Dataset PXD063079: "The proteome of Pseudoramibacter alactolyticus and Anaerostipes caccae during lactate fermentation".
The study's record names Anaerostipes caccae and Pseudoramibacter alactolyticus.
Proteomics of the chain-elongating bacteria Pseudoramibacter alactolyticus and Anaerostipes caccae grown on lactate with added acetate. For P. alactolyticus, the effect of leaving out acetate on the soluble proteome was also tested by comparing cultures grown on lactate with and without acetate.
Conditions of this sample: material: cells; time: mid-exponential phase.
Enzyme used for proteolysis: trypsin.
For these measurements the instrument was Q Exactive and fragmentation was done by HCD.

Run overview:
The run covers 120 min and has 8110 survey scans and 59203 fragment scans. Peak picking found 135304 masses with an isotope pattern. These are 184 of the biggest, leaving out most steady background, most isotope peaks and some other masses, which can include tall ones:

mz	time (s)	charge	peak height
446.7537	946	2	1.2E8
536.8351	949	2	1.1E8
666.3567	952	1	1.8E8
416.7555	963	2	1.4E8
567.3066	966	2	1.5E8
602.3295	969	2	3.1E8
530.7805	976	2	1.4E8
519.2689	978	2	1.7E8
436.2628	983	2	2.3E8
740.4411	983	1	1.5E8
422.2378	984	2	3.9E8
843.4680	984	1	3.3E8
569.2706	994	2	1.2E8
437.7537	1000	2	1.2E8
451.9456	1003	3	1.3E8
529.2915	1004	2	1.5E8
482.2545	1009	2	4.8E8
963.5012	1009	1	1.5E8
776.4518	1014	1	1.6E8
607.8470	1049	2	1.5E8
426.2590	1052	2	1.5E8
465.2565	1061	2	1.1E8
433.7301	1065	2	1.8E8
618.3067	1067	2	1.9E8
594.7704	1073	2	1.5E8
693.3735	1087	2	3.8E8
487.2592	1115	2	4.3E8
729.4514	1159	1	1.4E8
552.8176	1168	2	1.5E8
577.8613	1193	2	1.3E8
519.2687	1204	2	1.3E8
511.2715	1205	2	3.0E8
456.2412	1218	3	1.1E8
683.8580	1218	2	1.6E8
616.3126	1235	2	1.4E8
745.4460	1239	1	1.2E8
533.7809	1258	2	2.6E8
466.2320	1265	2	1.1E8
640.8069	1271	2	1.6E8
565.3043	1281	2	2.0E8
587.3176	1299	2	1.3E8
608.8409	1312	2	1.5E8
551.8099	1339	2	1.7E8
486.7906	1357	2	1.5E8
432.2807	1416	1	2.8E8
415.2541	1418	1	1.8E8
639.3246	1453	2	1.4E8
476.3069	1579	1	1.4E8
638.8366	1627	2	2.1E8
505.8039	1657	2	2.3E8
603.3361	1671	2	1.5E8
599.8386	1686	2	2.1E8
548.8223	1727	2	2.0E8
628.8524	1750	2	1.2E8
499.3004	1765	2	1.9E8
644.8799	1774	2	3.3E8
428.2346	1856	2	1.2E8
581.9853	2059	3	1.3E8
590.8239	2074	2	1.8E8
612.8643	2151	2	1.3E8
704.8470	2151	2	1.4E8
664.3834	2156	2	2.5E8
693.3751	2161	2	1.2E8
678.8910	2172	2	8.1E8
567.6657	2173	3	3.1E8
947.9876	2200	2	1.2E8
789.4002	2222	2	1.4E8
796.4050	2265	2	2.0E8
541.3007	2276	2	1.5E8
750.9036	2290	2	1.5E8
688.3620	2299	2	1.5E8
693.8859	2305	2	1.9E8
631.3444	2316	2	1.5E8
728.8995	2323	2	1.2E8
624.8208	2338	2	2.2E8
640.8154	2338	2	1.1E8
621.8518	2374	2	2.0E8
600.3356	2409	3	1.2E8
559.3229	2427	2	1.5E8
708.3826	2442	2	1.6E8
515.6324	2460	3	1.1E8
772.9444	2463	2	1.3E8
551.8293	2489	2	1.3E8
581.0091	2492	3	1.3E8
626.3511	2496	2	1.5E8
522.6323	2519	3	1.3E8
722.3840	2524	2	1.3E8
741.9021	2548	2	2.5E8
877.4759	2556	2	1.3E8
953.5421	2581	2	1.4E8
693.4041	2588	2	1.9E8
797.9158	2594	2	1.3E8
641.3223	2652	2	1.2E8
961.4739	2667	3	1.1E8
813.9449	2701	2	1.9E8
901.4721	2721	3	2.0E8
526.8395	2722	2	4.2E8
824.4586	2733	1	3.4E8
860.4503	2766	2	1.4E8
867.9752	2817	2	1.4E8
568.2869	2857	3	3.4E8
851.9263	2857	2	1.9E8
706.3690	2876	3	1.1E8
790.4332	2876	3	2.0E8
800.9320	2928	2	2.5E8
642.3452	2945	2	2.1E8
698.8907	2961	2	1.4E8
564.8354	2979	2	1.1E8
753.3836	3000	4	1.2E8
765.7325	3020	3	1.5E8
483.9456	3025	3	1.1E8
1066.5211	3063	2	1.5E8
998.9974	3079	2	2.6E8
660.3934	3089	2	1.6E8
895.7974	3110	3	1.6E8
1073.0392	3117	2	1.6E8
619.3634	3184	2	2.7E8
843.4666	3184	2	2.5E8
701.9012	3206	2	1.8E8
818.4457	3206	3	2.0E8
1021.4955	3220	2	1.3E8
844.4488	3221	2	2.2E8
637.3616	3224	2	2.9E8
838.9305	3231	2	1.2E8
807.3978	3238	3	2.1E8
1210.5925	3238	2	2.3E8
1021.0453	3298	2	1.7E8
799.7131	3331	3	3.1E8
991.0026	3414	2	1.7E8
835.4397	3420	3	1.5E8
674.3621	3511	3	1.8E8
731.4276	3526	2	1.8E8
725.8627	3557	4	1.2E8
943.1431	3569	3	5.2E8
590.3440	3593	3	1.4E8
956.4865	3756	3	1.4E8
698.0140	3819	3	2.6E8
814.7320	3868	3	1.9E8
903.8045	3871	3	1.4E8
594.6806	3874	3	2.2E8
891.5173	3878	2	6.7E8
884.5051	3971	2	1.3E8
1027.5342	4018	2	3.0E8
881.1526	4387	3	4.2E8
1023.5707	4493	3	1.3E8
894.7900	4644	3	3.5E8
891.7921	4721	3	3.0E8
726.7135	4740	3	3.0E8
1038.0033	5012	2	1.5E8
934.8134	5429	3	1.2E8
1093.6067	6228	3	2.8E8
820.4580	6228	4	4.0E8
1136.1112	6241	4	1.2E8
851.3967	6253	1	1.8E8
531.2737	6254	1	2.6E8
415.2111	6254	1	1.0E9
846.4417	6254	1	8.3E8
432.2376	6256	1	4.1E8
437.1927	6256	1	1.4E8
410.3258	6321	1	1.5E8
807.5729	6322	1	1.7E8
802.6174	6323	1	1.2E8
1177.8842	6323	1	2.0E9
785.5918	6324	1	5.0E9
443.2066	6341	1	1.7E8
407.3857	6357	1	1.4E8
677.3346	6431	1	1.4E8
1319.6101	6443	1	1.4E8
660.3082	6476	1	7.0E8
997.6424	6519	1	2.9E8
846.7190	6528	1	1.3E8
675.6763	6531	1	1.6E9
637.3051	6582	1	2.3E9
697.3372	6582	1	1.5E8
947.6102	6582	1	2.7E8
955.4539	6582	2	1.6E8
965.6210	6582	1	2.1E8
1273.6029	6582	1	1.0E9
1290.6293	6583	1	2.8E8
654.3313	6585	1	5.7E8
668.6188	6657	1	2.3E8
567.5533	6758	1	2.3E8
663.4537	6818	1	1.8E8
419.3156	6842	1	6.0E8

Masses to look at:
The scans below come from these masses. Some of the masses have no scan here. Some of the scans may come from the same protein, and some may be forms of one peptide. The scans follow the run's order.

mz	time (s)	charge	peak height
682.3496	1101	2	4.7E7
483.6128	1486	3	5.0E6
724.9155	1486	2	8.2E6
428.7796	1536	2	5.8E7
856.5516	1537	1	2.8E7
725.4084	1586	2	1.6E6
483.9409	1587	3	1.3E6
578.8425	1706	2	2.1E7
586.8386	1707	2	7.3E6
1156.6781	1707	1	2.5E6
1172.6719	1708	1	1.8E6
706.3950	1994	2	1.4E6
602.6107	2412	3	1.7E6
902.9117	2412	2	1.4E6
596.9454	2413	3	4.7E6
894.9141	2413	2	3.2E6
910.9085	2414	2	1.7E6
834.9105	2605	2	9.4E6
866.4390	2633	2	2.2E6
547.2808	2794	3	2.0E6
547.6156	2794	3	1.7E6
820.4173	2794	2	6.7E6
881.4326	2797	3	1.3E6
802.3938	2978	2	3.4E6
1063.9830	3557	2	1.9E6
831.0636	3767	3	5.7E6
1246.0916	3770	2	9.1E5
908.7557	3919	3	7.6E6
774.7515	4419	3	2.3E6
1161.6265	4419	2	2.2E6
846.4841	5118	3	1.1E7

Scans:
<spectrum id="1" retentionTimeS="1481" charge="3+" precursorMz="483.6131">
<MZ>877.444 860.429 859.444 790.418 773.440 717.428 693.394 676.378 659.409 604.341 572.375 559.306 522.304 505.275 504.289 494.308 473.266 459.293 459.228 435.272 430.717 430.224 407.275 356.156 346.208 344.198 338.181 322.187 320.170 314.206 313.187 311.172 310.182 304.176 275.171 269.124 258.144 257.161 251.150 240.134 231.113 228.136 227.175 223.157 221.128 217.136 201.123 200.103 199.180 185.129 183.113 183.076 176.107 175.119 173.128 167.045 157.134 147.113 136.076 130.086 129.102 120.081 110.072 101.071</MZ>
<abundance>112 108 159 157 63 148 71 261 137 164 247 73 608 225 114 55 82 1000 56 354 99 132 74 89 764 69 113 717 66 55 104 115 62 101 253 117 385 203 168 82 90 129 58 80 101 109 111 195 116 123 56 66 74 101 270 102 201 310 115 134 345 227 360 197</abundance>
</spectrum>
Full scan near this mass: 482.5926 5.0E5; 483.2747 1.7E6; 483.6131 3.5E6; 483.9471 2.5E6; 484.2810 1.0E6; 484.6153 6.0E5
Peptide: AIHISPGNSLIAQK
P(correct): 99%
Protein: TIGR00266 family protein (HMP0721_0208, E6MDX5)
Peak labels: 101.071 [immonium Q], 110.072 [immonium H], 129.102 [y1-H2O], 130.086 [y1-NH3], 147.113 [y1], 157.134 [a2], 173.128 [internal-IS-CO], 183.113 [internal-IS-H2O], 185.129 [b2], 199.180 [internal-LI-CO], 200.103 [internal-AQ], 201.123 [internal-IS], 223.157 [internal-IH-CO], 227.175 [internal-LI], 251.150 [internal-IH], 257.161 [y2-H2O], 258.144 [y2-NH3], 269.124 [internal-PGN], 275.171 [y2], 304.176 [b3-H2O], 310.182 [b6(2+)], 313.187 [internal-IAQ], 314.206 [internal-SLI], 320.170 [internal-HIS-H2O], 322.187 [b3], 338.181 [internal-HIS], 346.208 [y3], 356.156 [internal-SPGN], 407.275 [a4], 430.224 [b9-H2O(2+)], 430.717 [b9-NH3(2+)], 435.272 [b4], 459.293 [y4], 494.308 [a5], 504.289 [b5-H2O], 522.304 [b5], 572.375 [y5], 659.409 [y6], 676.378 [b7], 790.418 [b8], 859.444 [b9-H2O], 860.429 [b9-NH3], 877.444 [b9]

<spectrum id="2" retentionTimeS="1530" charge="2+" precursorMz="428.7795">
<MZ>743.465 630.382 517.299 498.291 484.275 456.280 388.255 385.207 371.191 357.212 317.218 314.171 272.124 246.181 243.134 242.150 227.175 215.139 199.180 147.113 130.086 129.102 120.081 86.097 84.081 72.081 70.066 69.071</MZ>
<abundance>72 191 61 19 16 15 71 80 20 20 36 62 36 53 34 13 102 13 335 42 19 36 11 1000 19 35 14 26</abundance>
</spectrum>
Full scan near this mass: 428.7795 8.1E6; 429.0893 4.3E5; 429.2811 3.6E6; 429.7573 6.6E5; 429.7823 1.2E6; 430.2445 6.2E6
Peptide: LLLEAK(+42.01)K
P(correct): 98%
Protein: 3-deoxy-7-phosphoheptulonate synthase (aroF, B0MFR6, Anaerostipes caccae)
Peak labels: 84.081 [immonium K-NH3], 86.097 [immonium L/I], 129.102 [y1-H2O], 130.086 [y1-NH3], 147.113 [y1], 199.180 [a2], 215.139 [internal-LE-CO], 227.175 [b2], 242.150 [internal-AK(+42.01)], 243.134 [internal-LE], 314.171 [internal-LEA], 317.218 [y2], 371.191 [internal-EAK(+42.01)], 388.255 [y3], 484.275 [internal-LEAK(+42.01)], 517.299 [y4], 630.382 [y5], 743.465 [y6]

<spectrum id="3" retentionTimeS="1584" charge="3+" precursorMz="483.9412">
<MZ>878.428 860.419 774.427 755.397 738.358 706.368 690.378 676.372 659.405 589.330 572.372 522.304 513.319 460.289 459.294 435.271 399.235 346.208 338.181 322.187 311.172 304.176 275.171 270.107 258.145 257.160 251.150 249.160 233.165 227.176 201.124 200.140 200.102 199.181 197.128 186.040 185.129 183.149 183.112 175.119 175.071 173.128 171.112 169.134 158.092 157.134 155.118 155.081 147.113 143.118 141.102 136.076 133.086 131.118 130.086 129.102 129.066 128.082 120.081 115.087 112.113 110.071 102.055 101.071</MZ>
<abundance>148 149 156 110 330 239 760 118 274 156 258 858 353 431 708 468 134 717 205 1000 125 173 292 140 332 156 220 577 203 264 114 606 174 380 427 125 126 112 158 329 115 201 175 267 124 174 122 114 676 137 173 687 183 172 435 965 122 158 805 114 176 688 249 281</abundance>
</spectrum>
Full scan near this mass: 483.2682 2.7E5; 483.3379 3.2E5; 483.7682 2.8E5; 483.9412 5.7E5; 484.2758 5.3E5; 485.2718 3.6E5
Relative to scan 1, the neutral mass is about 0.98 Da heavier. Recurring here: scan 1's b5, b7, y1, y2, y3, y4, y5 and y6. Moved by the same mass: that scan's b9 to 878.428.
Peptide: AIHISPGN(+0.98)SLIAQK
P(correct): 98%
Protein: TIGR00266 family protein (HMP0721_0208, E6MDX5)
Peak labels: 101.071 [immonium Q], 110.071 [immonium H], 129.102 [y1-H2O], 130.086 [y1-NH3], 147.113 [y1], 157.134 [a2], 185.129 [b2], 257.160 [y2-H2O], 258.145 [y2-NH3], 270.107 [internal-PGN(+0.98)], 275.171 [y2], 304.176 [b3-H2O], 322.187 [b3], 338.181 [internal-HIS], 346.208 [y3], 435.271 [b4], 459.294 [y4], 522.304 [b5], 572.372 [y5], 659.405 [y6], 676.372 [b7], 774.427 [y7], 860.419 [b9-H2O], 878.428 [b9]

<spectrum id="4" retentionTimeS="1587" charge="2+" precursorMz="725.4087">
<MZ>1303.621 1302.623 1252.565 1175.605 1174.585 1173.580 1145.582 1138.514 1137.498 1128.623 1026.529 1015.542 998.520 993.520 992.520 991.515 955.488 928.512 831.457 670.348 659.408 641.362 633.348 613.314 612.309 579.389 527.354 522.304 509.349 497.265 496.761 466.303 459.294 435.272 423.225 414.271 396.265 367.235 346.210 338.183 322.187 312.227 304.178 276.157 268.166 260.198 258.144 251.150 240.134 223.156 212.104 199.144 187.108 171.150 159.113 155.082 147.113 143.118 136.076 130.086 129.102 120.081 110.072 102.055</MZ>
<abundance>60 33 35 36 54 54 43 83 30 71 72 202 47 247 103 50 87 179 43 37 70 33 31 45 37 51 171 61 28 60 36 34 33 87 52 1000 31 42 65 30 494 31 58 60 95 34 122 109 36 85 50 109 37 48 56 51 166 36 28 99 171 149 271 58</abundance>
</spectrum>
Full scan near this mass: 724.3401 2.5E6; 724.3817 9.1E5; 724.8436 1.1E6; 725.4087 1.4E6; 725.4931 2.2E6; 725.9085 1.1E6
Same neutral mass as scan 3, at another charge and at about the same time. Recurring here: scan 3's b3, b4, b5, y1, y3, y4 and y6.
Peptide: AIHISPGN(+0.98)SLIAQK
P(correct): 95%
Protein: TIGR00266 family protein (HMP0721_0208, E6MDX5)
Peak labels: 110.072 [immonium H], 129.102 [y1-H2O], 130.086 [y1-NH3], 147.113 [y1], 258.144 [y2-NH3], 304.178 [b3-H2O], 322.187 [b3], 338.183 [internal-HIS], 346.210 [y3], 435.272 [b4], 459.294 [y4], 522.304 [b5], 633.348 [y12(2+)], 659.408 [y6], 831.457 [y8], 928.512 [y9], 991.515 [b10], 998.520 [y10-NH3], 1015.542 [y10], 1128.623 [y11]

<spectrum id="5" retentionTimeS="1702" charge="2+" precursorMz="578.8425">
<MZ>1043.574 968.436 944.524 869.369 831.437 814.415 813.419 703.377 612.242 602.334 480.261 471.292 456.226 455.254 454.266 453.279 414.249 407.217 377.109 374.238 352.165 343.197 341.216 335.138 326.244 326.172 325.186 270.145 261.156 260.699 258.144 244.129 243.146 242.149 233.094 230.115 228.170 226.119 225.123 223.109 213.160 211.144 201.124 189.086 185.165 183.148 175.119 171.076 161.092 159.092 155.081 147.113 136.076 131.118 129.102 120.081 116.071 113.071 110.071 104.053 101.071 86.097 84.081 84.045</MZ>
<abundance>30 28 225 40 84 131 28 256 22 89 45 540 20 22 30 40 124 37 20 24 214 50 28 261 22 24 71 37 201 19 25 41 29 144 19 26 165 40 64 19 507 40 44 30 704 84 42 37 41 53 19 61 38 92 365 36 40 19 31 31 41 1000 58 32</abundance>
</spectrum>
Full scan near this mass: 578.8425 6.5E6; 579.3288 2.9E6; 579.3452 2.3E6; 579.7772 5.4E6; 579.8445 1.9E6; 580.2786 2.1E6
Peptide: IVLQTMPINK
P(correct): 99%
Protein: TIGR00266 family protein (HMP0721_0208, E6MDX5)
Peak labels: 84.045 [immonium Q-NH3], 84.081 [immonium K-NH3], 86.097 [immonium L/I], 101.071 [immonium Q], 104.053 [immonium M], 129.102 [y1-H2O], 147.113 [y1], 183.148 [internal-PI-CO], 185.165 [a2], 211.144 [internal-PI], 213.160 [b2], 230.115 [internal-QT], 233.094 [internal-TM], 242.149 [internal-LQ], 243.146 [y2-H2O], 244.129 [y2-NH3], 261.156 [y2], 325.186 [internal-PIN], 326.244 [b3], 341.216 [internal-VLQ], 343.197 [internal-LQT], 374.238 [y3], 407.217 [y7-H2O(2+)], 453.279 [y4-H2O], 454.266 [y4-NH3], 456.226 [internal-MPIN], 471.292 [y4], 602.334 [y5], 703.377 [y6], 813.419 [y7-H2O], 814.415 [y7-NH3], 831.437 [y7], 944.524 [y8]

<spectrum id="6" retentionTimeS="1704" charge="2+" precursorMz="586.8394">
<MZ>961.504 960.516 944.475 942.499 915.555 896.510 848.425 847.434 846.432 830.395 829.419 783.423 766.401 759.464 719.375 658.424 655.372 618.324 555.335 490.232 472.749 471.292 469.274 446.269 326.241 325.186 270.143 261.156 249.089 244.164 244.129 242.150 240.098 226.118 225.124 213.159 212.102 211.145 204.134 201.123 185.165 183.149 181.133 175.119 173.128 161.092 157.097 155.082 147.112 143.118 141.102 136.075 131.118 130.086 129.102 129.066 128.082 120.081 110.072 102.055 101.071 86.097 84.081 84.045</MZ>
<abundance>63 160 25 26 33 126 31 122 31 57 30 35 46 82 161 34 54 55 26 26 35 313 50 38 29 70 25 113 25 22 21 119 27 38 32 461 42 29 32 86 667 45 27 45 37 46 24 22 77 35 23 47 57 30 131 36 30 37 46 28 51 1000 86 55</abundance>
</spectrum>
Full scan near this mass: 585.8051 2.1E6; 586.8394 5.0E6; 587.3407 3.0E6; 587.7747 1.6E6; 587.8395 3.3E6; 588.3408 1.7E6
Relative to scan 5, this peptide measures about 15.99 Da heavier. Recurring here: that scan's b2, b3, y1, y2 and y4. Moved by the same mass: that scan's y5 to 618.324, y6 to 719.375, y7 to 847.434, y8 to 960.516.
Peptide: IVLQTM(+15.99)PINK
P(correct): 99%
Protein: TIGR00266 family protein (HMP0721_0208, E6MDX5)
Peak labels: 84.045 [immonium Q-NH3], 84.081 [immonium K-NH3], 86.097 [immonium L/I], 101.071 [immonium Q], 129.102 [y1-H2O], 130.086 [y1-NH3], 147.112 [y1], 183.149 [internal-PI-CO], 185.165 [a2], 211.145 [internal-PI], 213.159 [b2], 242.150 [internal-LQ], 244.129 [y2-NH3], 249.089 [internal-TM(+15.99)], 261.156 [y2], 325.186 [internal-PIN], 326.241 [b3], 471.292 [y4], 490.232 [internal-LQTM(+15.99)], 618.324 [y5], 655.372 [y6-CH4SO], 719.375 [y6], 829.419 [y7-H2O], 847.434 [y7], 942.499 [y8-H2O], 960.516 [y8]

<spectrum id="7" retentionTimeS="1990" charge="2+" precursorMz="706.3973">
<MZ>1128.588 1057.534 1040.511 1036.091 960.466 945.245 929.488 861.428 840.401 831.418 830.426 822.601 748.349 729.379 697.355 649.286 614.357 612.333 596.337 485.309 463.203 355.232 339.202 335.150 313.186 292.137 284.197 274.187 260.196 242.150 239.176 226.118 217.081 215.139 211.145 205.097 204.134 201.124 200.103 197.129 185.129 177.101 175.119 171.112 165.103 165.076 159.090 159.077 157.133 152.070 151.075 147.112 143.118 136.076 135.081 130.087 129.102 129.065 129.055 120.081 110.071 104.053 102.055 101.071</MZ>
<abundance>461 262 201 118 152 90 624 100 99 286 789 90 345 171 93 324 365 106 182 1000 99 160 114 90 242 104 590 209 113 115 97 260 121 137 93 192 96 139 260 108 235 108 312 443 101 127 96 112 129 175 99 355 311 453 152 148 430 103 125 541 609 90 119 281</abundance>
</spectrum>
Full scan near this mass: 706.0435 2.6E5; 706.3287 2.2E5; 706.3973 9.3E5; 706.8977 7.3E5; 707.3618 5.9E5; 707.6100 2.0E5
Peptide: GLIAQVTDEPQIK
P(correct): 99%
Protein: Tyrosine--tRNA ligase (tyrS, E6MEJ6)
Peak labels: 101.071 [immonium Q], 102.055 [immonium E], 129.102 [y1-H2O], 130.087 [y1-NH3], 143.118 [a2], 147.112 [y1], 157.133 [internal-IA-CO], 171.112 [b2], 185.129 [internal-IA], 200.103 [internal-AQ], 201.124 [internal-VT], 217.081 [internal-TD], 226.118 [internal-PQ], 242.150 [internal-QI], 260.196 [y2], 284.197 [b3], 313.186 [internal-IAQ], 339.202 [internal-PQI], 355.232 [b4], 485.309 [y4], 596.337 [y5-H2O], 612.333 [y11-H2O(2+)], 614.357 [y5], 729.379 [y6], 830.426 [y7], 929.488 [y8], 1040.511 [y9-NH3], 1057.534 [y9], 1128.588 [y10]

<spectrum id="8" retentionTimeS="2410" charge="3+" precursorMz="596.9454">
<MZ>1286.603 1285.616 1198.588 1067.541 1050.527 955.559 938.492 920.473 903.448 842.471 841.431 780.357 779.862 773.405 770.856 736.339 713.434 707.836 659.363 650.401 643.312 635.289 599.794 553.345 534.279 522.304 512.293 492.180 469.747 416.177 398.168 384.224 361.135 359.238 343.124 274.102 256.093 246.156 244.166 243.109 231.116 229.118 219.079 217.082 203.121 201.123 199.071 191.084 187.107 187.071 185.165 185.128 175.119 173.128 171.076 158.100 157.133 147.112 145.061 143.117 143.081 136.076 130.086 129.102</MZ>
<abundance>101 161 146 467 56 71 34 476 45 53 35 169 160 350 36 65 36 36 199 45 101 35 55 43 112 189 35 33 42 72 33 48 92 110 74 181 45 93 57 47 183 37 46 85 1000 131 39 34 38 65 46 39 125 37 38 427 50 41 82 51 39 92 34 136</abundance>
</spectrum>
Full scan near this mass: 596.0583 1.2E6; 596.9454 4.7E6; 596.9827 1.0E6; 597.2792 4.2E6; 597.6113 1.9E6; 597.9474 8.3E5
Peptide: MVSGESMFFNHYIAR
P(correct): 99%
Protein: TIGR00266 family protein (HMP0721_0208, E6MDX5)
Peak labels: 136.076 [immonium Y], 145.061 [internal-SG], 157.133 [internal-IA-CO], 175.119 [y1], 185.128 [internal-IA], 187.071 [internal-GE], 187.107 [internal-VS], 191.084 [internal-SM-CO], 199.071 [internal-ES-H2O], 203.121 [a2], 217.082 [internal-ES], 219.079 [internal-SM], 231.116 [b2], 246.156 [y2], 256.093 [internal-SGE-H2O], 274.102 [internal-SGE], 359.238 [y3], 361.135 [internal-SGES], 522.304 [y4], 534.279 [y8(2+)], 599.794 [y9(2+)], 643.312 [y10(2+)], 659.363 [y5], 707.836 [y11(2+)], 736.339 [y12(2+)], 770.856 [y13-H2O(2+)], 773.405 [y6], 779.862 [y13(2+)], 780.357 [y13(2+) M+1], 903.448 [y7-NH3], 920.473 [y7], 1067.541 [y8], 1198.588 [y9], 1285.616 [y10]

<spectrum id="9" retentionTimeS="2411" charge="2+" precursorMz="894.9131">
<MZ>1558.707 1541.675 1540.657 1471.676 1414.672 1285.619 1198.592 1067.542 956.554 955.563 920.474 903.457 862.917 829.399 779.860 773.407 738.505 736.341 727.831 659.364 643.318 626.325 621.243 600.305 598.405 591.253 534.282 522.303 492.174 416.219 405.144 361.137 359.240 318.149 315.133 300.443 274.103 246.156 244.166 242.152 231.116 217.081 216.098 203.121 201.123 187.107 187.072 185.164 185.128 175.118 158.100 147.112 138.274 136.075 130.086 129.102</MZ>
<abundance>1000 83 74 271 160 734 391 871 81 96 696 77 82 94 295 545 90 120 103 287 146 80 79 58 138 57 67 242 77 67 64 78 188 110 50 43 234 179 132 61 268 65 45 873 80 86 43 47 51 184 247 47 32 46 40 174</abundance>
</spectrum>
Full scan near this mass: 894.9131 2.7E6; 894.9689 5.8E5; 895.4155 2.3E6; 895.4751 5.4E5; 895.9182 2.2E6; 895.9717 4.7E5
Same neutral mass as scan 8, at another charge and at about the same time. Shared peaks include scan 8's y7, y8, y8(2+), y9, y10, y10(2+), y12(2+) and y13(2+).
Peptide: MVSGESMFFNHYIAR
P(correct): 99%
Protein: TIGR00266 family protein (HMP0721_0208, E6MDX5)
Peak labels: 136.075 [immonium Y], 175.118 [y1], 185.128 [internal-IA], 187.072 [internal-GE], 187.107 [internal-VS], 203.121 [a2], 217.081 [internal-ES], 231.116 [b2], 246.156 [y2], 274.103 [internal-SGE], 318.149 [b3], 359.240 [y3], 361.137 [internal-SGES], 405.144 [internal-GESM], 522.303 [y4], 534.282 [y8(2+)], 591.253 [b6], 643.318 [y10(2+)], 659.364 [y5], 727.831 [y12-NH3(2+)], 736.341 [y12(2+)], 773.407 [y6], 779.860 [y13(2+)], 829.399 [y14(2+)], 903.457 [y7-NH3], 920.474 [y7], 1067.542 [y8], 1198.592 [y9], 1285.619 [y10], 1414.672 [y11], 1471.676 [y12], 1541.675 [y13-NH3], 1558.707 [y13]

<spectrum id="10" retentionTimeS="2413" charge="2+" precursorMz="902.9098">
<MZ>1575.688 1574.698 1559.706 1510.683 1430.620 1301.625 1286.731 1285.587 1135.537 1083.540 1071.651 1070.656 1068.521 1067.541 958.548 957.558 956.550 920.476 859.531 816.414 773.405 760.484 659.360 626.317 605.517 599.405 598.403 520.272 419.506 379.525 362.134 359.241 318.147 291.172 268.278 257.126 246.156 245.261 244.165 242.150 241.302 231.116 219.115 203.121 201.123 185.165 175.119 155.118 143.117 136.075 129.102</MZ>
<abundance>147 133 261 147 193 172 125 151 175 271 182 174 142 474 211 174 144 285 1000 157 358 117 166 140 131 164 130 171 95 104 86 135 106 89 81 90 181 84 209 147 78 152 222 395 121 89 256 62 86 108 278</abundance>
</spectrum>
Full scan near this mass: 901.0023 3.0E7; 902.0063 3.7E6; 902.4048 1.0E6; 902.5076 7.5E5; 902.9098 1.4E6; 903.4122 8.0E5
Compared with scan 8, the neutral mass is about 15.99 Da heavier. The peaks in common include scan 8's b2, y1, y2, y3, y5, y6, y7 and y8.
Peptide: MVSGESM(+15.99)FFNHYIAR
P(correct): 99%
Protein: TIGR00266 family protein (HMP0721_0208, E6MDX5)
Peak labels: 136.075 [immonium Y], 175.119 [y1], 203.121 [a2], 231.116 [b2], 246.156 [y2], 318.147 [b3], 359.241 [y3], 659.360 [y5], 773.405 [y6], 920.476 [y7], 1067.541 [y8], 1574.698 [y13], 1575.688 [y13 M+1]

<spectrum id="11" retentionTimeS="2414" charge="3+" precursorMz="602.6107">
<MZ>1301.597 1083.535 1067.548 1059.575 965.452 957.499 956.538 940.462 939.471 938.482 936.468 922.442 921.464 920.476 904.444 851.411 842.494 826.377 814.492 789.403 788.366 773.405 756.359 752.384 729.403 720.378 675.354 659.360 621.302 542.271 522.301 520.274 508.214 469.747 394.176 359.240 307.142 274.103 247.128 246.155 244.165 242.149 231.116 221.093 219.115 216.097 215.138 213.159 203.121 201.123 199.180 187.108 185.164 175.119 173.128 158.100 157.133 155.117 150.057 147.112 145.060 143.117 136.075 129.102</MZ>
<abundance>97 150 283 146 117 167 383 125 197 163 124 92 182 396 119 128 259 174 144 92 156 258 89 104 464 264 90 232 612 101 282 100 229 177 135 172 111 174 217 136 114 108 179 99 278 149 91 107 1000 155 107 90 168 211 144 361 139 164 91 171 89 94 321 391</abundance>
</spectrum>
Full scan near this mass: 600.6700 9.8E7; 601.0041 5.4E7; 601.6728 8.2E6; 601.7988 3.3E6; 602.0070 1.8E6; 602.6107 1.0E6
Peptide: MVSGESM(+15.99)FFNHYIAR as its M+1 isotope
P(correct): 50%
Other possibilities: MVSGESMFFNH(+15.99)YIAR as its M+1 isotope, 45%
The doubt is over which residue is modified.
Protein: TIGR00266 family protein (HMP0721_0208, E6MDX5)
Peak labels under the best match: 136.075 [immonium Y], 175.119 [y1], 203.121 [a2], 231.116 [b2], 246.155 [y2], 274.103 [internal-SGE], 359.240 [y3], 522.301 [y4], 659.360 [y5], 773.405 [y6], 920.476 [y7], 1067.548 [y8], 1301.597 [y10]

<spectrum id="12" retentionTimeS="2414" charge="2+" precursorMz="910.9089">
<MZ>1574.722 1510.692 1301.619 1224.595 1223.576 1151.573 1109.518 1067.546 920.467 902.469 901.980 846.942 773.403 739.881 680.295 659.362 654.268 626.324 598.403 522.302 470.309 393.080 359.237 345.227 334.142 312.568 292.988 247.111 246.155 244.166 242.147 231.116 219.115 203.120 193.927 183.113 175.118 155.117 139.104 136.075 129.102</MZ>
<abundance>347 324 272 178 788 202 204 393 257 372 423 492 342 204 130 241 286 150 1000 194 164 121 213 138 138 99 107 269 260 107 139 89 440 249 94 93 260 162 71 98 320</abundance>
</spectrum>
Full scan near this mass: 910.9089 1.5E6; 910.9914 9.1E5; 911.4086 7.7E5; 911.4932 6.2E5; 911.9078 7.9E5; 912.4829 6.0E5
Against scan 10, this peptide measures about 16.00 Da heavier. Shared peaks include that scan's y1, y2, y3, y5, y6, y7, y8 and y13. Moved by the same mass: scan 10's b2 to 247.111, b3 to 334.142.
Peptide: M(+15.99)VSGESM(+15.99)FFNHYIAR
P(correct): 99%
Protein: TIGR00266 family protein (HMP0721_0208, E6MDX5)
Peak labels: 136.075 [immonium Y], 175.118 [y1], 183.113 [b2-CH4SO], 219.115 [a2], 246.155 [y2], 247.111 [b2], 334.142 [b3], 359.237 [y3], 522.302 [y4], 659.362 [y5], 773.403 [y6], 920.467 [y7], 1067.546 [y8], 1301.619 [y10], 1574.722 [y13]

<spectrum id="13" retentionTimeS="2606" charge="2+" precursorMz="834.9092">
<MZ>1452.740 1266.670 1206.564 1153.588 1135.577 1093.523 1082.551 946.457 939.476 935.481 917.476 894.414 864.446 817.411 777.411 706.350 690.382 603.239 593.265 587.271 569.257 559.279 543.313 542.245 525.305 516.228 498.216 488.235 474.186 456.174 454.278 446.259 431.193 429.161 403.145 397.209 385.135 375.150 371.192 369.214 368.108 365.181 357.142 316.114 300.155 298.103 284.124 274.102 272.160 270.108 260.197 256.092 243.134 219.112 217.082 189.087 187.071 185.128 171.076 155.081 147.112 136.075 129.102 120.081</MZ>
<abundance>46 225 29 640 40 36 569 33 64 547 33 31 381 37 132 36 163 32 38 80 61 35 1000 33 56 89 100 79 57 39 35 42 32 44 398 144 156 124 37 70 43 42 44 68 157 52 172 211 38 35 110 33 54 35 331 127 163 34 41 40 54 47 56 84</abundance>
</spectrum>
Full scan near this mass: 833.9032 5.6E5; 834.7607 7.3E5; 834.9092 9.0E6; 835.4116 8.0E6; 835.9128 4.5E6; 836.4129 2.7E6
Peptide: SEGEIAFASSFPGEIK
P(correct): 99%
Protein: TIGR00266 family protein (HMP0721_0208, E6MDX5)
Peak labels: 120.081 [immonium F], 129.102 [y1-H2O], 147.112 [y1], 155.081 [internal-PG], 185.128 [internal-IA], 187.071 [internal-EG], 189.087 [a2], 217.082 [b2], 219.112 [internal-AF], 243.134 [internal-EI], 256.092 [b3-H2O], 260.197 [y2], 274.102 [b3], 284.124 [internal-PGE], 298.103 [internal-EGE-H2O], 300.155 [internal-GEI], 316.114 [internal-EGE], 371.192 [internal-GEIA], 375.150 [a4], 385.135 [b4-H2O], 397.209 [internal-PGEI], 403.145 [b4], 431.193 [internal-FPGE], 446.259 [y4], 488.235 [a5], 498.216 [b5-H2O], 516.228 [b5], 525.305 [y5-H2O], 543.313 [y5], 569.257 [b6-H2O], 587.271 [b6], 690.382 [y6], 777.411 [y7], 864.446 [y8], 917.476 [y9-H2O], 935.481 [y9], 1082.551 [y10], 1135.577 [y11-H2O], 1153.588 [y11], 1266.670 [y12], 1452.740 [y14]

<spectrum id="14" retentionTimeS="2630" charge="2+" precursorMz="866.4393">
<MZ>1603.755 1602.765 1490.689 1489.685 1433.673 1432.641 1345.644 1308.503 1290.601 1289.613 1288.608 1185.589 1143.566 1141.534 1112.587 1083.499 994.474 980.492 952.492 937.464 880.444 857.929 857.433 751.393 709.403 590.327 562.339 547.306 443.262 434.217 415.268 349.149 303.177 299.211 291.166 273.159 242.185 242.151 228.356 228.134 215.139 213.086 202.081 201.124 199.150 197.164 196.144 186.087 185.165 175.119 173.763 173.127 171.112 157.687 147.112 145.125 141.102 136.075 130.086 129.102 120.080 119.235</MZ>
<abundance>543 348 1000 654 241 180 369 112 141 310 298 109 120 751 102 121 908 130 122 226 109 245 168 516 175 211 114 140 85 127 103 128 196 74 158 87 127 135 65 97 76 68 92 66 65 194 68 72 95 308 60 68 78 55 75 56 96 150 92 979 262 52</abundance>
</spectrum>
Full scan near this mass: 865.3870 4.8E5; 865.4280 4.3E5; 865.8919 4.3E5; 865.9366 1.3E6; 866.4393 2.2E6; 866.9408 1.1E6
Peptide: KLGSGFFGGEGFIMQR as its M+1 isotope
P(correct): 99%
Protein: TIGR00266 family protein (HMP0721_0208, E6MDX5)
Peak labels: 120.080 [immonium F], 171.112 [internal-LG], 175.119 [y1], 202.081 [internal-GSG], 242.185 [b2], 299.211 [b3], 303.177 [y2], 349.149 [internal-GSGF], 415.268 [a5], 434.217 [y3], 443.262 [b5], 547.306 [y4], 590.327 [b6], 751.393 [y6], 857.433 [parent-NH3(2+)], 857.929 [parent-NH3(2+) M+1], 880.444 [y7], 937.464 [y8], 952.492 [a10], 980.492 [b10], 994.474 [y9], 1141.534 [y10], 1288.608 [y11], 1289.613 [y11 M+1], 1345.644 [y12], 1432.641 [y13], 1489.685 [y14], 1490.689 [y14 M+1], 1602.765 [y15]

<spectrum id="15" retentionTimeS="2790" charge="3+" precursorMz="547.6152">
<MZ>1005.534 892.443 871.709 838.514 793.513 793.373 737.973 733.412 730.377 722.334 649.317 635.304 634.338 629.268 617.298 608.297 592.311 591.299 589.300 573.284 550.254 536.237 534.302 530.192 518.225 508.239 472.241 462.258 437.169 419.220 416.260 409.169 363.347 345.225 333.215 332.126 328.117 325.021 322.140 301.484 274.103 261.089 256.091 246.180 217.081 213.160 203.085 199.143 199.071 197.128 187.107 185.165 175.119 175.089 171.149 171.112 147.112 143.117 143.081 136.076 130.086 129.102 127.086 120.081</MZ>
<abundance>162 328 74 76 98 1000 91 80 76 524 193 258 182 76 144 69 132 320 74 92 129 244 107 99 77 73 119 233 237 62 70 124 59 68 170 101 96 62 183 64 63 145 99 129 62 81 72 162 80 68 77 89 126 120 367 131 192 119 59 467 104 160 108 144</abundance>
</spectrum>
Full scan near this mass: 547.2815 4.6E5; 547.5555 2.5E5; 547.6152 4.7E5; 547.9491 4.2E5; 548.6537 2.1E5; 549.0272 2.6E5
Peptide: VVDTGYLVAMEESVK as its M+1 isotope
P(correct): 99%
Protein: TIGR00266 family protein (HMP0721_0208, E6MDX5)
Peak labels: 129.102 [y1-H2O], 130.086 [y1-NH3], 136.076 [immonium Y], 143.117 [internal-VA-CO], 147.112 [y1], 171.112 [internal-VA], 171.149 [a2], 175.089 [internal-AM-CO], 185.165 [internal-LV-CO], 187.107 [internal-SV], 199.071 [internal-DT-H2O], 199.143 [b2], 203.085 [internal-AM], 213.160 [internal-LV], 217.081 [internal-DT], 246.180 [y2], 256.091 [internal-DTG-H2O], 261.089 [internal-ME], 274.103 [internal-DTG], 322.140 [internal-TGY], 332.126 [internal-AME], 333.215 [y3], 437.169 [internal-DTGY], 462.258 [y4], 472.241 [b5], 573.284 [y5-H2O], 591.299 [y5], 617.298 [b6-H2O], 635.304 [b6], 722.334 [y6], 730.377 [b7-H2O], 793.373 [y7], 892.443 [y8], 1005.534 [y9]

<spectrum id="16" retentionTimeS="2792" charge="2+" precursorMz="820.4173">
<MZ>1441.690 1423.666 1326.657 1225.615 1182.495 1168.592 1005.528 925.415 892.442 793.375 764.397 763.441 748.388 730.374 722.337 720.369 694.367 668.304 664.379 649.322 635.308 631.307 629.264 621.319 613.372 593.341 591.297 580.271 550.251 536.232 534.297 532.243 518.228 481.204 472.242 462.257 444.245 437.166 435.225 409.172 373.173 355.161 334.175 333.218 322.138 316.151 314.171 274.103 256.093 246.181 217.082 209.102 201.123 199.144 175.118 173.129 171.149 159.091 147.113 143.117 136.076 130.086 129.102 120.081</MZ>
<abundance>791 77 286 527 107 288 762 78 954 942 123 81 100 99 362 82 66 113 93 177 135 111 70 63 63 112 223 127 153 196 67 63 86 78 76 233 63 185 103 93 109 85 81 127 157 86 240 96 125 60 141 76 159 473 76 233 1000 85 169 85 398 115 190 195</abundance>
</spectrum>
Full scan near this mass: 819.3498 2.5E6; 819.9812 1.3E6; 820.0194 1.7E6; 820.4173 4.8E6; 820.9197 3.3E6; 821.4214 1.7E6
Peptide: VVDTGYLVAMEESVK
P(correct): 99%
Protein: TIGR00266 family protein (HMP0721_0208, E6MDX5)
Peak labels: 129.102 [y1-H2O], 130.086 [y1-NH3], 136.076 [immonium Y], 147.113 [y1], 171.149 [a2], 199.144 [b2], 217.082 [internal-DT], 246.181 [y2], 256.093 [internal-DTG-H2O], 274.103 [internal-DTG], 314.171 [b3], 316.151 [internal-VDT], 322.138 [internal-TGY], 334.175 [internal-GYL], 373.173 [internal-VDTG], 435.225 [internal-TGYL], 437.166 [internal-DTGY], 444.245 [y4-H2O], 462.257 [y4], 472.242 [b5], 591.297 [y5], 635.308 [b6], 722.337 [y6], 730.374 [b7-H2O], 748.388 [b7], 793.375 [y7], 892.442 [y8], 1005.528 [y9], 1168.592 [y10], 1225.615 [y11], 1326.657 [y12], 1423.666 [y13-H2O], 1441.690 [y13]

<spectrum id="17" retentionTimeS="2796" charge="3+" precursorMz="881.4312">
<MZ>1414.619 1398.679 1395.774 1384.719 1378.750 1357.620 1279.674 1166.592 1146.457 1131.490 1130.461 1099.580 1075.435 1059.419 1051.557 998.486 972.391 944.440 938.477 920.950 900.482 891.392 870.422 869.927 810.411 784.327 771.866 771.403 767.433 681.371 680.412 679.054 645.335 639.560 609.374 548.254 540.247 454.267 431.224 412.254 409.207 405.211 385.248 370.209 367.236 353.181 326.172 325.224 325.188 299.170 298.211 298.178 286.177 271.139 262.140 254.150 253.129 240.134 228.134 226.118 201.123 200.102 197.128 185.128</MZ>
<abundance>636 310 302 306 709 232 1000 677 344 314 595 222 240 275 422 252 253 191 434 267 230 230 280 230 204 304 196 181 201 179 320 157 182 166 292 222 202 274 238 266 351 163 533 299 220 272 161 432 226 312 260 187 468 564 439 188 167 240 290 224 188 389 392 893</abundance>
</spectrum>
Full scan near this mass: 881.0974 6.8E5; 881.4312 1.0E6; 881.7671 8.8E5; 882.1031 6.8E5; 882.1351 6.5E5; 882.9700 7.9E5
Peptide: none found

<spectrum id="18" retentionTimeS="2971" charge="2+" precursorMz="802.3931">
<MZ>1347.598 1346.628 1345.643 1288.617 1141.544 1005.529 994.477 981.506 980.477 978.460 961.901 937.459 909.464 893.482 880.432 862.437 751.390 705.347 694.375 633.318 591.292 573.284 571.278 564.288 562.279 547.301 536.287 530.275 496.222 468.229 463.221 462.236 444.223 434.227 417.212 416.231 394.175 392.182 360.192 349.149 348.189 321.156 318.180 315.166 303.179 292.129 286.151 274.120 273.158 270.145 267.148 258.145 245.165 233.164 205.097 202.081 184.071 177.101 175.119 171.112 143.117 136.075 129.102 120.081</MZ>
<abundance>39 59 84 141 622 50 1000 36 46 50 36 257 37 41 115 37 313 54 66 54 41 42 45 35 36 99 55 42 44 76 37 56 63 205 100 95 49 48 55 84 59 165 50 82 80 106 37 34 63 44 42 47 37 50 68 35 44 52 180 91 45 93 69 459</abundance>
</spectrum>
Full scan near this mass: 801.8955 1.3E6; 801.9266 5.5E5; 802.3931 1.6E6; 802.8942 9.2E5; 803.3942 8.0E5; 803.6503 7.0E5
Peptide: LGSGFFGGEGFIMQR as its M+1 isotope
P(correct): 99%
Protein: TIGR00266 family protein (HMP0721_0208, E6MDX5)
Peak labels: 120.081 [immonium F], 143.117 [a2], 171.112 [b2], 175.119 [y1], 177.101 [internal-GF-CO], 184.071 [internal-GSG-H2O], 202.081 [internal-GSG], 205.097 [internal-GF], 258.145 [b3], 274.120 [internal-SGF-H2O], 286.151 [y2-NH3], 292.129 [internal-SGF], 303.179 [y2], 315.166 [b4], 318.180 [internal-GFI], 349.149 [internal-GSGF], 444.223 [b5-H2O], 462.236 [b5], 530.275 [y4-NH3], 547.301 [y4], 562.279 [y10-H2O(2+)], 571.278 [y10(2+)], 591.292 [b6-H2O], 694.375 [y5], 751.390 [y6], 862.437 [y7-H2O], 880.432 [y7], 937.459 [y8], 994.477 [y9], 1141.544 [y10], 1288.617 [y11], 1345.643 [y12]

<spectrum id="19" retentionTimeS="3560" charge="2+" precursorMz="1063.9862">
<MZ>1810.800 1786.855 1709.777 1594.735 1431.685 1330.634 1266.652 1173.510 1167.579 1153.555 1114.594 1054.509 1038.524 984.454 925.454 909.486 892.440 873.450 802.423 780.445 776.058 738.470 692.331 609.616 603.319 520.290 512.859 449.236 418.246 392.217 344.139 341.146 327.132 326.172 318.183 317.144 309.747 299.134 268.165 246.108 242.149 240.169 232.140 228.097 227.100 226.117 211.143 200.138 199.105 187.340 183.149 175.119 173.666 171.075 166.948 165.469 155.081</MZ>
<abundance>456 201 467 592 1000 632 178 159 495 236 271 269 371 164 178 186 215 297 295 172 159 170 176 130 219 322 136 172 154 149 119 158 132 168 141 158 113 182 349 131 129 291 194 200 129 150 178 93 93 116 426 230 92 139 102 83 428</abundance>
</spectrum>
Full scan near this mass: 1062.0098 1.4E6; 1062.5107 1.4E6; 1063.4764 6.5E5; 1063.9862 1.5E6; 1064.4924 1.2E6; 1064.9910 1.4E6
Peptide: TSGATDYTYEEEFLTLMR
P(correct): 99%
Protein: Arylsulfatase (HMP0721_0862, E6MFV1)
Peak labels: 171.075 [b2-H2O], 175.119 [y1], 228.097 [b3-H2O], 246.108 [b3], 299.134 [b4-H2O], 317.144 [b4], 520.290 [y4], 780.445 [y6], 909.486 [y7], 1038.524 [y8], 1167.579 [y9], 1330.634 [y10], 1431.685 [y11], 1594.735 [y12], 1709.777 [y13], 1810.800 [y14]

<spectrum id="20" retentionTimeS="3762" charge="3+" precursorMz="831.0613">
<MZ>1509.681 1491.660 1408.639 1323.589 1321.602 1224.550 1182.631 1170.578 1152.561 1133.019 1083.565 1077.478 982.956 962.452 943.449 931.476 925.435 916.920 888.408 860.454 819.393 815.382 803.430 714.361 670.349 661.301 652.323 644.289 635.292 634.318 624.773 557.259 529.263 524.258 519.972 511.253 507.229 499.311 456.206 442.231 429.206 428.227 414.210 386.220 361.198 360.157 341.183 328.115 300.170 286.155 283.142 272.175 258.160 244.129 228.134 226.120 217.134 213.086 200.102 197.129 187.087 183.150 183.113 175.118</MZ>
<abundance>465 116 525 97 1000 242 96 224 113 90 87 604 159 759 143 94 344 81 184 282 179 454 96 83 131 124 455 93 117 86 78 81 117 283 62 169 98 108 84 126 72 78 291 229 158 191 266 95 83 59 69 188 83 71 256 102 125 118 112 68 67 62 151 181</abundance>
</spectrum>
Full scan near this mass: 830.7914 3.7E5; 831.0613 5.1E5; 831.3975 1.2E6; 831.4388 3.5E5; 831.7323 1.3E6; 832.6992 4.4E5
Peptide: GAVWLDPDKTSPFDFYQYWR
P(correct): 99%
Protein: Tyrosine--tRNA ligase (tyrS, E6MEJ6)
Peak labels: 175.118 [y1], 213.086 [internal-DP], 228.134 [b3], 244.129 [internal-DK], 258.160 [internal-VW-CO], 272.175 [internal-WL-CO], 286.155 [internal-VW], 300.170 [internal-WL], 328.115 [internal-DPD], 341.183 [internal-PDK], 360.157 [internal-PFD], 361.198 [y2], 386.220 [a4], 414.210 [b4], 442.231 [internal-PDKT], 456.206 [internal-DPDK], 507.229 [y3-NH3], 524.258 [y3], 529.263 [internal-PDKTS], 634.318 [b12(2+)], 635.292 [y4-NH3], 652.323 [y4], 661.301 [y9(2+)], 815.382 [y5], 819.393 [y12(2+)], 916.920 [y14-NH3(2+)], 925.435 [y14(2+)], 962.452 [y6], 982.956 [y15(2+)], 1077.478 [y7], 1152.561 [b11-H2O], 1170.578 [b11], 1224.550 [y8], 1321.602 [y9], 1408.639 [y10], 1491.660 [y11-H2O], 1509.681 [y11]

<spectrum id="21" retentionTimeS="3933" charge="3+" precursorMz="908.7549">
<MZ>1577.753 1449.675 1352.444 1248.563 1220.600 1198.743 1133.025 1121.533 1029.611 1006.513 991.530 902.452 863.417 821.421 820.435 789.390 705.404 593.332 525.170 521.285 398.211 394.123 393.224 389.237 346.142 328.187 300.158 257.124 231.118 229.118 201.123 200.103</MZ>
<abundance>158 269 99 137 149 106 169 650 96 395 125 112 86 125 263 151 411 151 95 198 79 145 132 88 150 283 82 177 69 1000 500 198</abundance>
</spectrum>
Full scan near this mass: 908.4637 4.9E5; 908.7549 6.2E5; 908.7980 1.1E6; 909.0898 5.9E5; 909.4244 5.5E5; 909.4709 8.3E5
Peptide: none found

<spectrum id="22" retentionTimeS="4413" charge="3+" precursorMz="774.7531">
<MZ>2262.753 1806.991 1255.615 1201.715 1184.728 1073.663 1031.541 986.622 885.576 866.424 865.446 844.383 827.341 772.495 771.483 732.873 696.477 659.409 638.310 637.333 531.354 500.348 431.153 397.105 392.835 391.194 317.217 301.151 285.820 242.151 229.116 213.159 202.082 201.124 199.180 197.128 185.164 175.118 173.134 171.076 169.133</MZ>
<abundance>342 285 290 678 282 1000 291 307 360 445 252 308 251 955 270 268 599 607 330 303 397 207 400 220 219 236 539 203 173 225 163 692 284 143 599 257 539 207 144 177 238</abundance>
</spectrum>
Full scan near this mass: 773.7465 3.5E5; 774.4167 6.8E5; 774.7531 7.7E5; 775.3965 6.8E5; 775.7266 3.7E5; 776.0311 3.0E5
Peptide: SNNDLSVNYLQSTLLQTLGLK as its M+1 isotope
P(correct): 99%
Protein: Arylsulfatase (HMP0721_0862, E6MFV1)
Peak labels: 201.124 [internal-LS], 202.082 [b2], 229.116 [internal-DL], 242.151 [internal-LQ], 301.151 [internal-SVN], 317.217 [y3], 431.153 [b4], 531.354 [y5], 659.409 [y6], 772.495 [y7], 827.341 [b8-NH3], 844.383 [b8], 885.576 [y8], 986.622 [y9], 1073.663 [y10], 1201.715 [y11]

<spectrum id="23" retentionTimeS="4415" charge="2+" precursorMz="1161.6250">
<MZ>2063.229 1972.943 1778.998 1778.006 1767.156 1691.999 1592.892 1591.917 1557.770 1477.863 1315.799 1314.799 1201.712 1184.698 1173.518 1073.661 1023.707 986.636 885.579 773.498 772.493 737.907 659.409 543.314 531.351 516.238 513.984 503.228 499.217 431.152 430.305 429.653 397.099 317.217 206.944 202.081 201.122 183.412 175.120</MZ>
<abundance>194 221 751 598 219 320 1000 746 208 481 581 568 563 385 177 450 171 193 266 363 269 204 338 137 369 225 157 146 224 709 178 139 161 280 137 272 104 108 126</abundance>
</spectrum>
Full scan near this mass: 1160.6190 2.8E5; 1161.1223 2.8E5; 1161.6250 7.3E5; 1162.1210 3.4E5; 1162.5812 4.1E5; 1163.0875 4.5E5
Peptide: SNNDLSVNYLQSTLLQTLGLK as its M+1 isotope
P(correct): 98%
Protein: Arylsulfatase (HMP0721_0862, E6MFV1)
Peak labels: 201.122 [internal-LS], 202.081 [b2], 317.217 [y3], 430.305 [y4], 431.152 [b4], 531.351 [y5], 659.409 [y6], 772.493 [y7], 773.498 [y7 M+1], 885.579 [y8], 986.636 [y9], 1073.661 [y10], 1184.698 [y11-NH3], 1201.712 [y11], 1314.799 [y12], 1315.799 [y12 M+1], 1477.863 [y13], 1591.917 [y14], 1778.006 [y16], 1778.998 [y16 M+1]

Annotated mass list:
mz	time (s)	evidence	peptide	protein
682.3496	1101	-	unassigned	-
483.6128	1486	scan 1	AIHISPGNSLIAQK	TIGR00266 family protein (E6MDX5)
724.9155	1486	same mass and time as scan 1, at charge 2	AIHISPGNSLIAQK	TIGR00266 family protein (E6MDX5)
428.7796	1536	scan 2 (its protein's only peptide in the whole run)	LLLEAK(+42.01)K	aroF (rests on one peptide)
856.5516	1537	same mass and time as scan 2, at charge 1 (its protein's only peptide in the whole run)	LLLEAK(+42.01)K	aroF (rests on one peptide)
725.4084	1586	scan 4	AIHISPGN(+0.98)SLIAQK	TIGR00266 family protein (E6MDX5)
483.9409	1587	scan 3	AIHISPGN(+0.98)SLIAQK	TIGR00266 family protein (E6MDX5)
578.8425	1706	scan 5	IVLQTMPINK	TIGR00266 family protein (E6MDX5)
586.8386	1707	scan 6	IVLQTM(+15.99)PINK	TIGR00266 family protein (E6MDX5)
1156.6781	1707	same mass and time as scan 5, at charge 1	IVLQTMPINK	TIGR00266 family protein (E6MDX5)
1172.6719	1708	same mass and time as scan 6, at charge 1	IVLQTM(+15.99)PINK	TIGR00266 family protein (E6MDX5)
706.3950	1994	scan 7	GLIAQVTDEPQIK	tyrS
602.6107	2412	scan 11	MVSGESM(+15.99)FFNHYIAR as its M+1 isotope (site uncertain)	TIGR00266 family protein (E6MDX5)
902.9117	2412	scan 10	MVSGESM(+15.99)FFNHYIAR	TIGR00266 family protein (E6MDX5)
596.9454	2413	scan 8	MVSGESMFFNHYIAR	TIGR00266 family protein (E6MDX5)
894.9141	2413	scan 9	MVSGESMFFNHYIAR	TIGR00266 family protein (E6MDX5)
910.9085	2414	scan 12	M(+15.99)VSGESM(+15.99)FFNHYIAR	TIGR00266 family protein (E6MDX5)
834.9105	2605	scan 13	SEGEIAFASSFPGEIK	TIGR00266 family protein (E6MDX5)
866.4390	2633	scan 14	KLGSGFFGGEGFIMQR as its M+1 isotope	TIGR00266 family protein (E6MDX5)
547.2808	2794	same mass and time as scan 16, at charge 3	VVDTGYLVAMEESVK	TIGR00266 family protein (E6MDX5)
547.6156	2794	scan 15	VVDTGYLVAMEESVK as its M+1 isotope	TIGR00266 family protein (E6MDX5)
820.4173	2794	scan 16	VVDTGYLVAMEESVK	TIGR00266 family protein (E6MDX5)
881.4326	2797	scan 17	unassigned	-
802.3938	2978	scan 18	LGSGFFGGEGFIMQR as its M+1 isotope	TIGR00266 family protein (E6MDX5)
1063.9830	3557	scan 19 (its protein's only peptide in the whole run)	TSGATDYTYEEEFLTLMR	Arylsulfatase (E6MFV1) (rests on one peptide)
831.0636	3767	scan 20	GAVWLDPDKTSPFDFYQYWR	tyrS
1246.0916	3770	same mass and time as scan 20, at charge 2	GAVWLDPDKTSPFDFYQYWR	tyrS
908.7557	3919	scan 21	unassigned	-
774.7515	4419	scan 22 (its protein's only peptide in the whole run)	SNNDLSVNYLQSTLLQTLGLK as its M+1 isotope	Arylsulfatase (E6MFV1) (rests on one peptide)
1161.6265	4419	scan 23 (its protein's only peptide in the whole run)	SNNDLSVNYLQSTLLQTLGLK as its M+1 isotope	Arylsulfatase (E6MFV1) (rests on one peptide)
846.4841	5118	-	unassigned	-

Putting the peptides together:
- Scans 1, 3, 4, 5, 6, 8, 9, 10, 11, 12, 13, 14, 15, 16 and 18: 7 peptides of TIGR00266 family protein (HMP0721_0208, E6MDX5). These scans cover residues 53-97, 116-131, 158-172 and 202-211 of its 224 residues.
- Scans 7 and 20: 2 peptides of Tyrosine--tRNA ligase (tyrS, E6MEJ6). These scans cover residues 17-29 and 240-259 of its 413 residues.
- Scans 19, 22 and 23: 2 peptides of Arylsulfatase (HMP0721_0862, E6MFV1). These scans cover residues 595-612 and 685-705 of its 807 residues.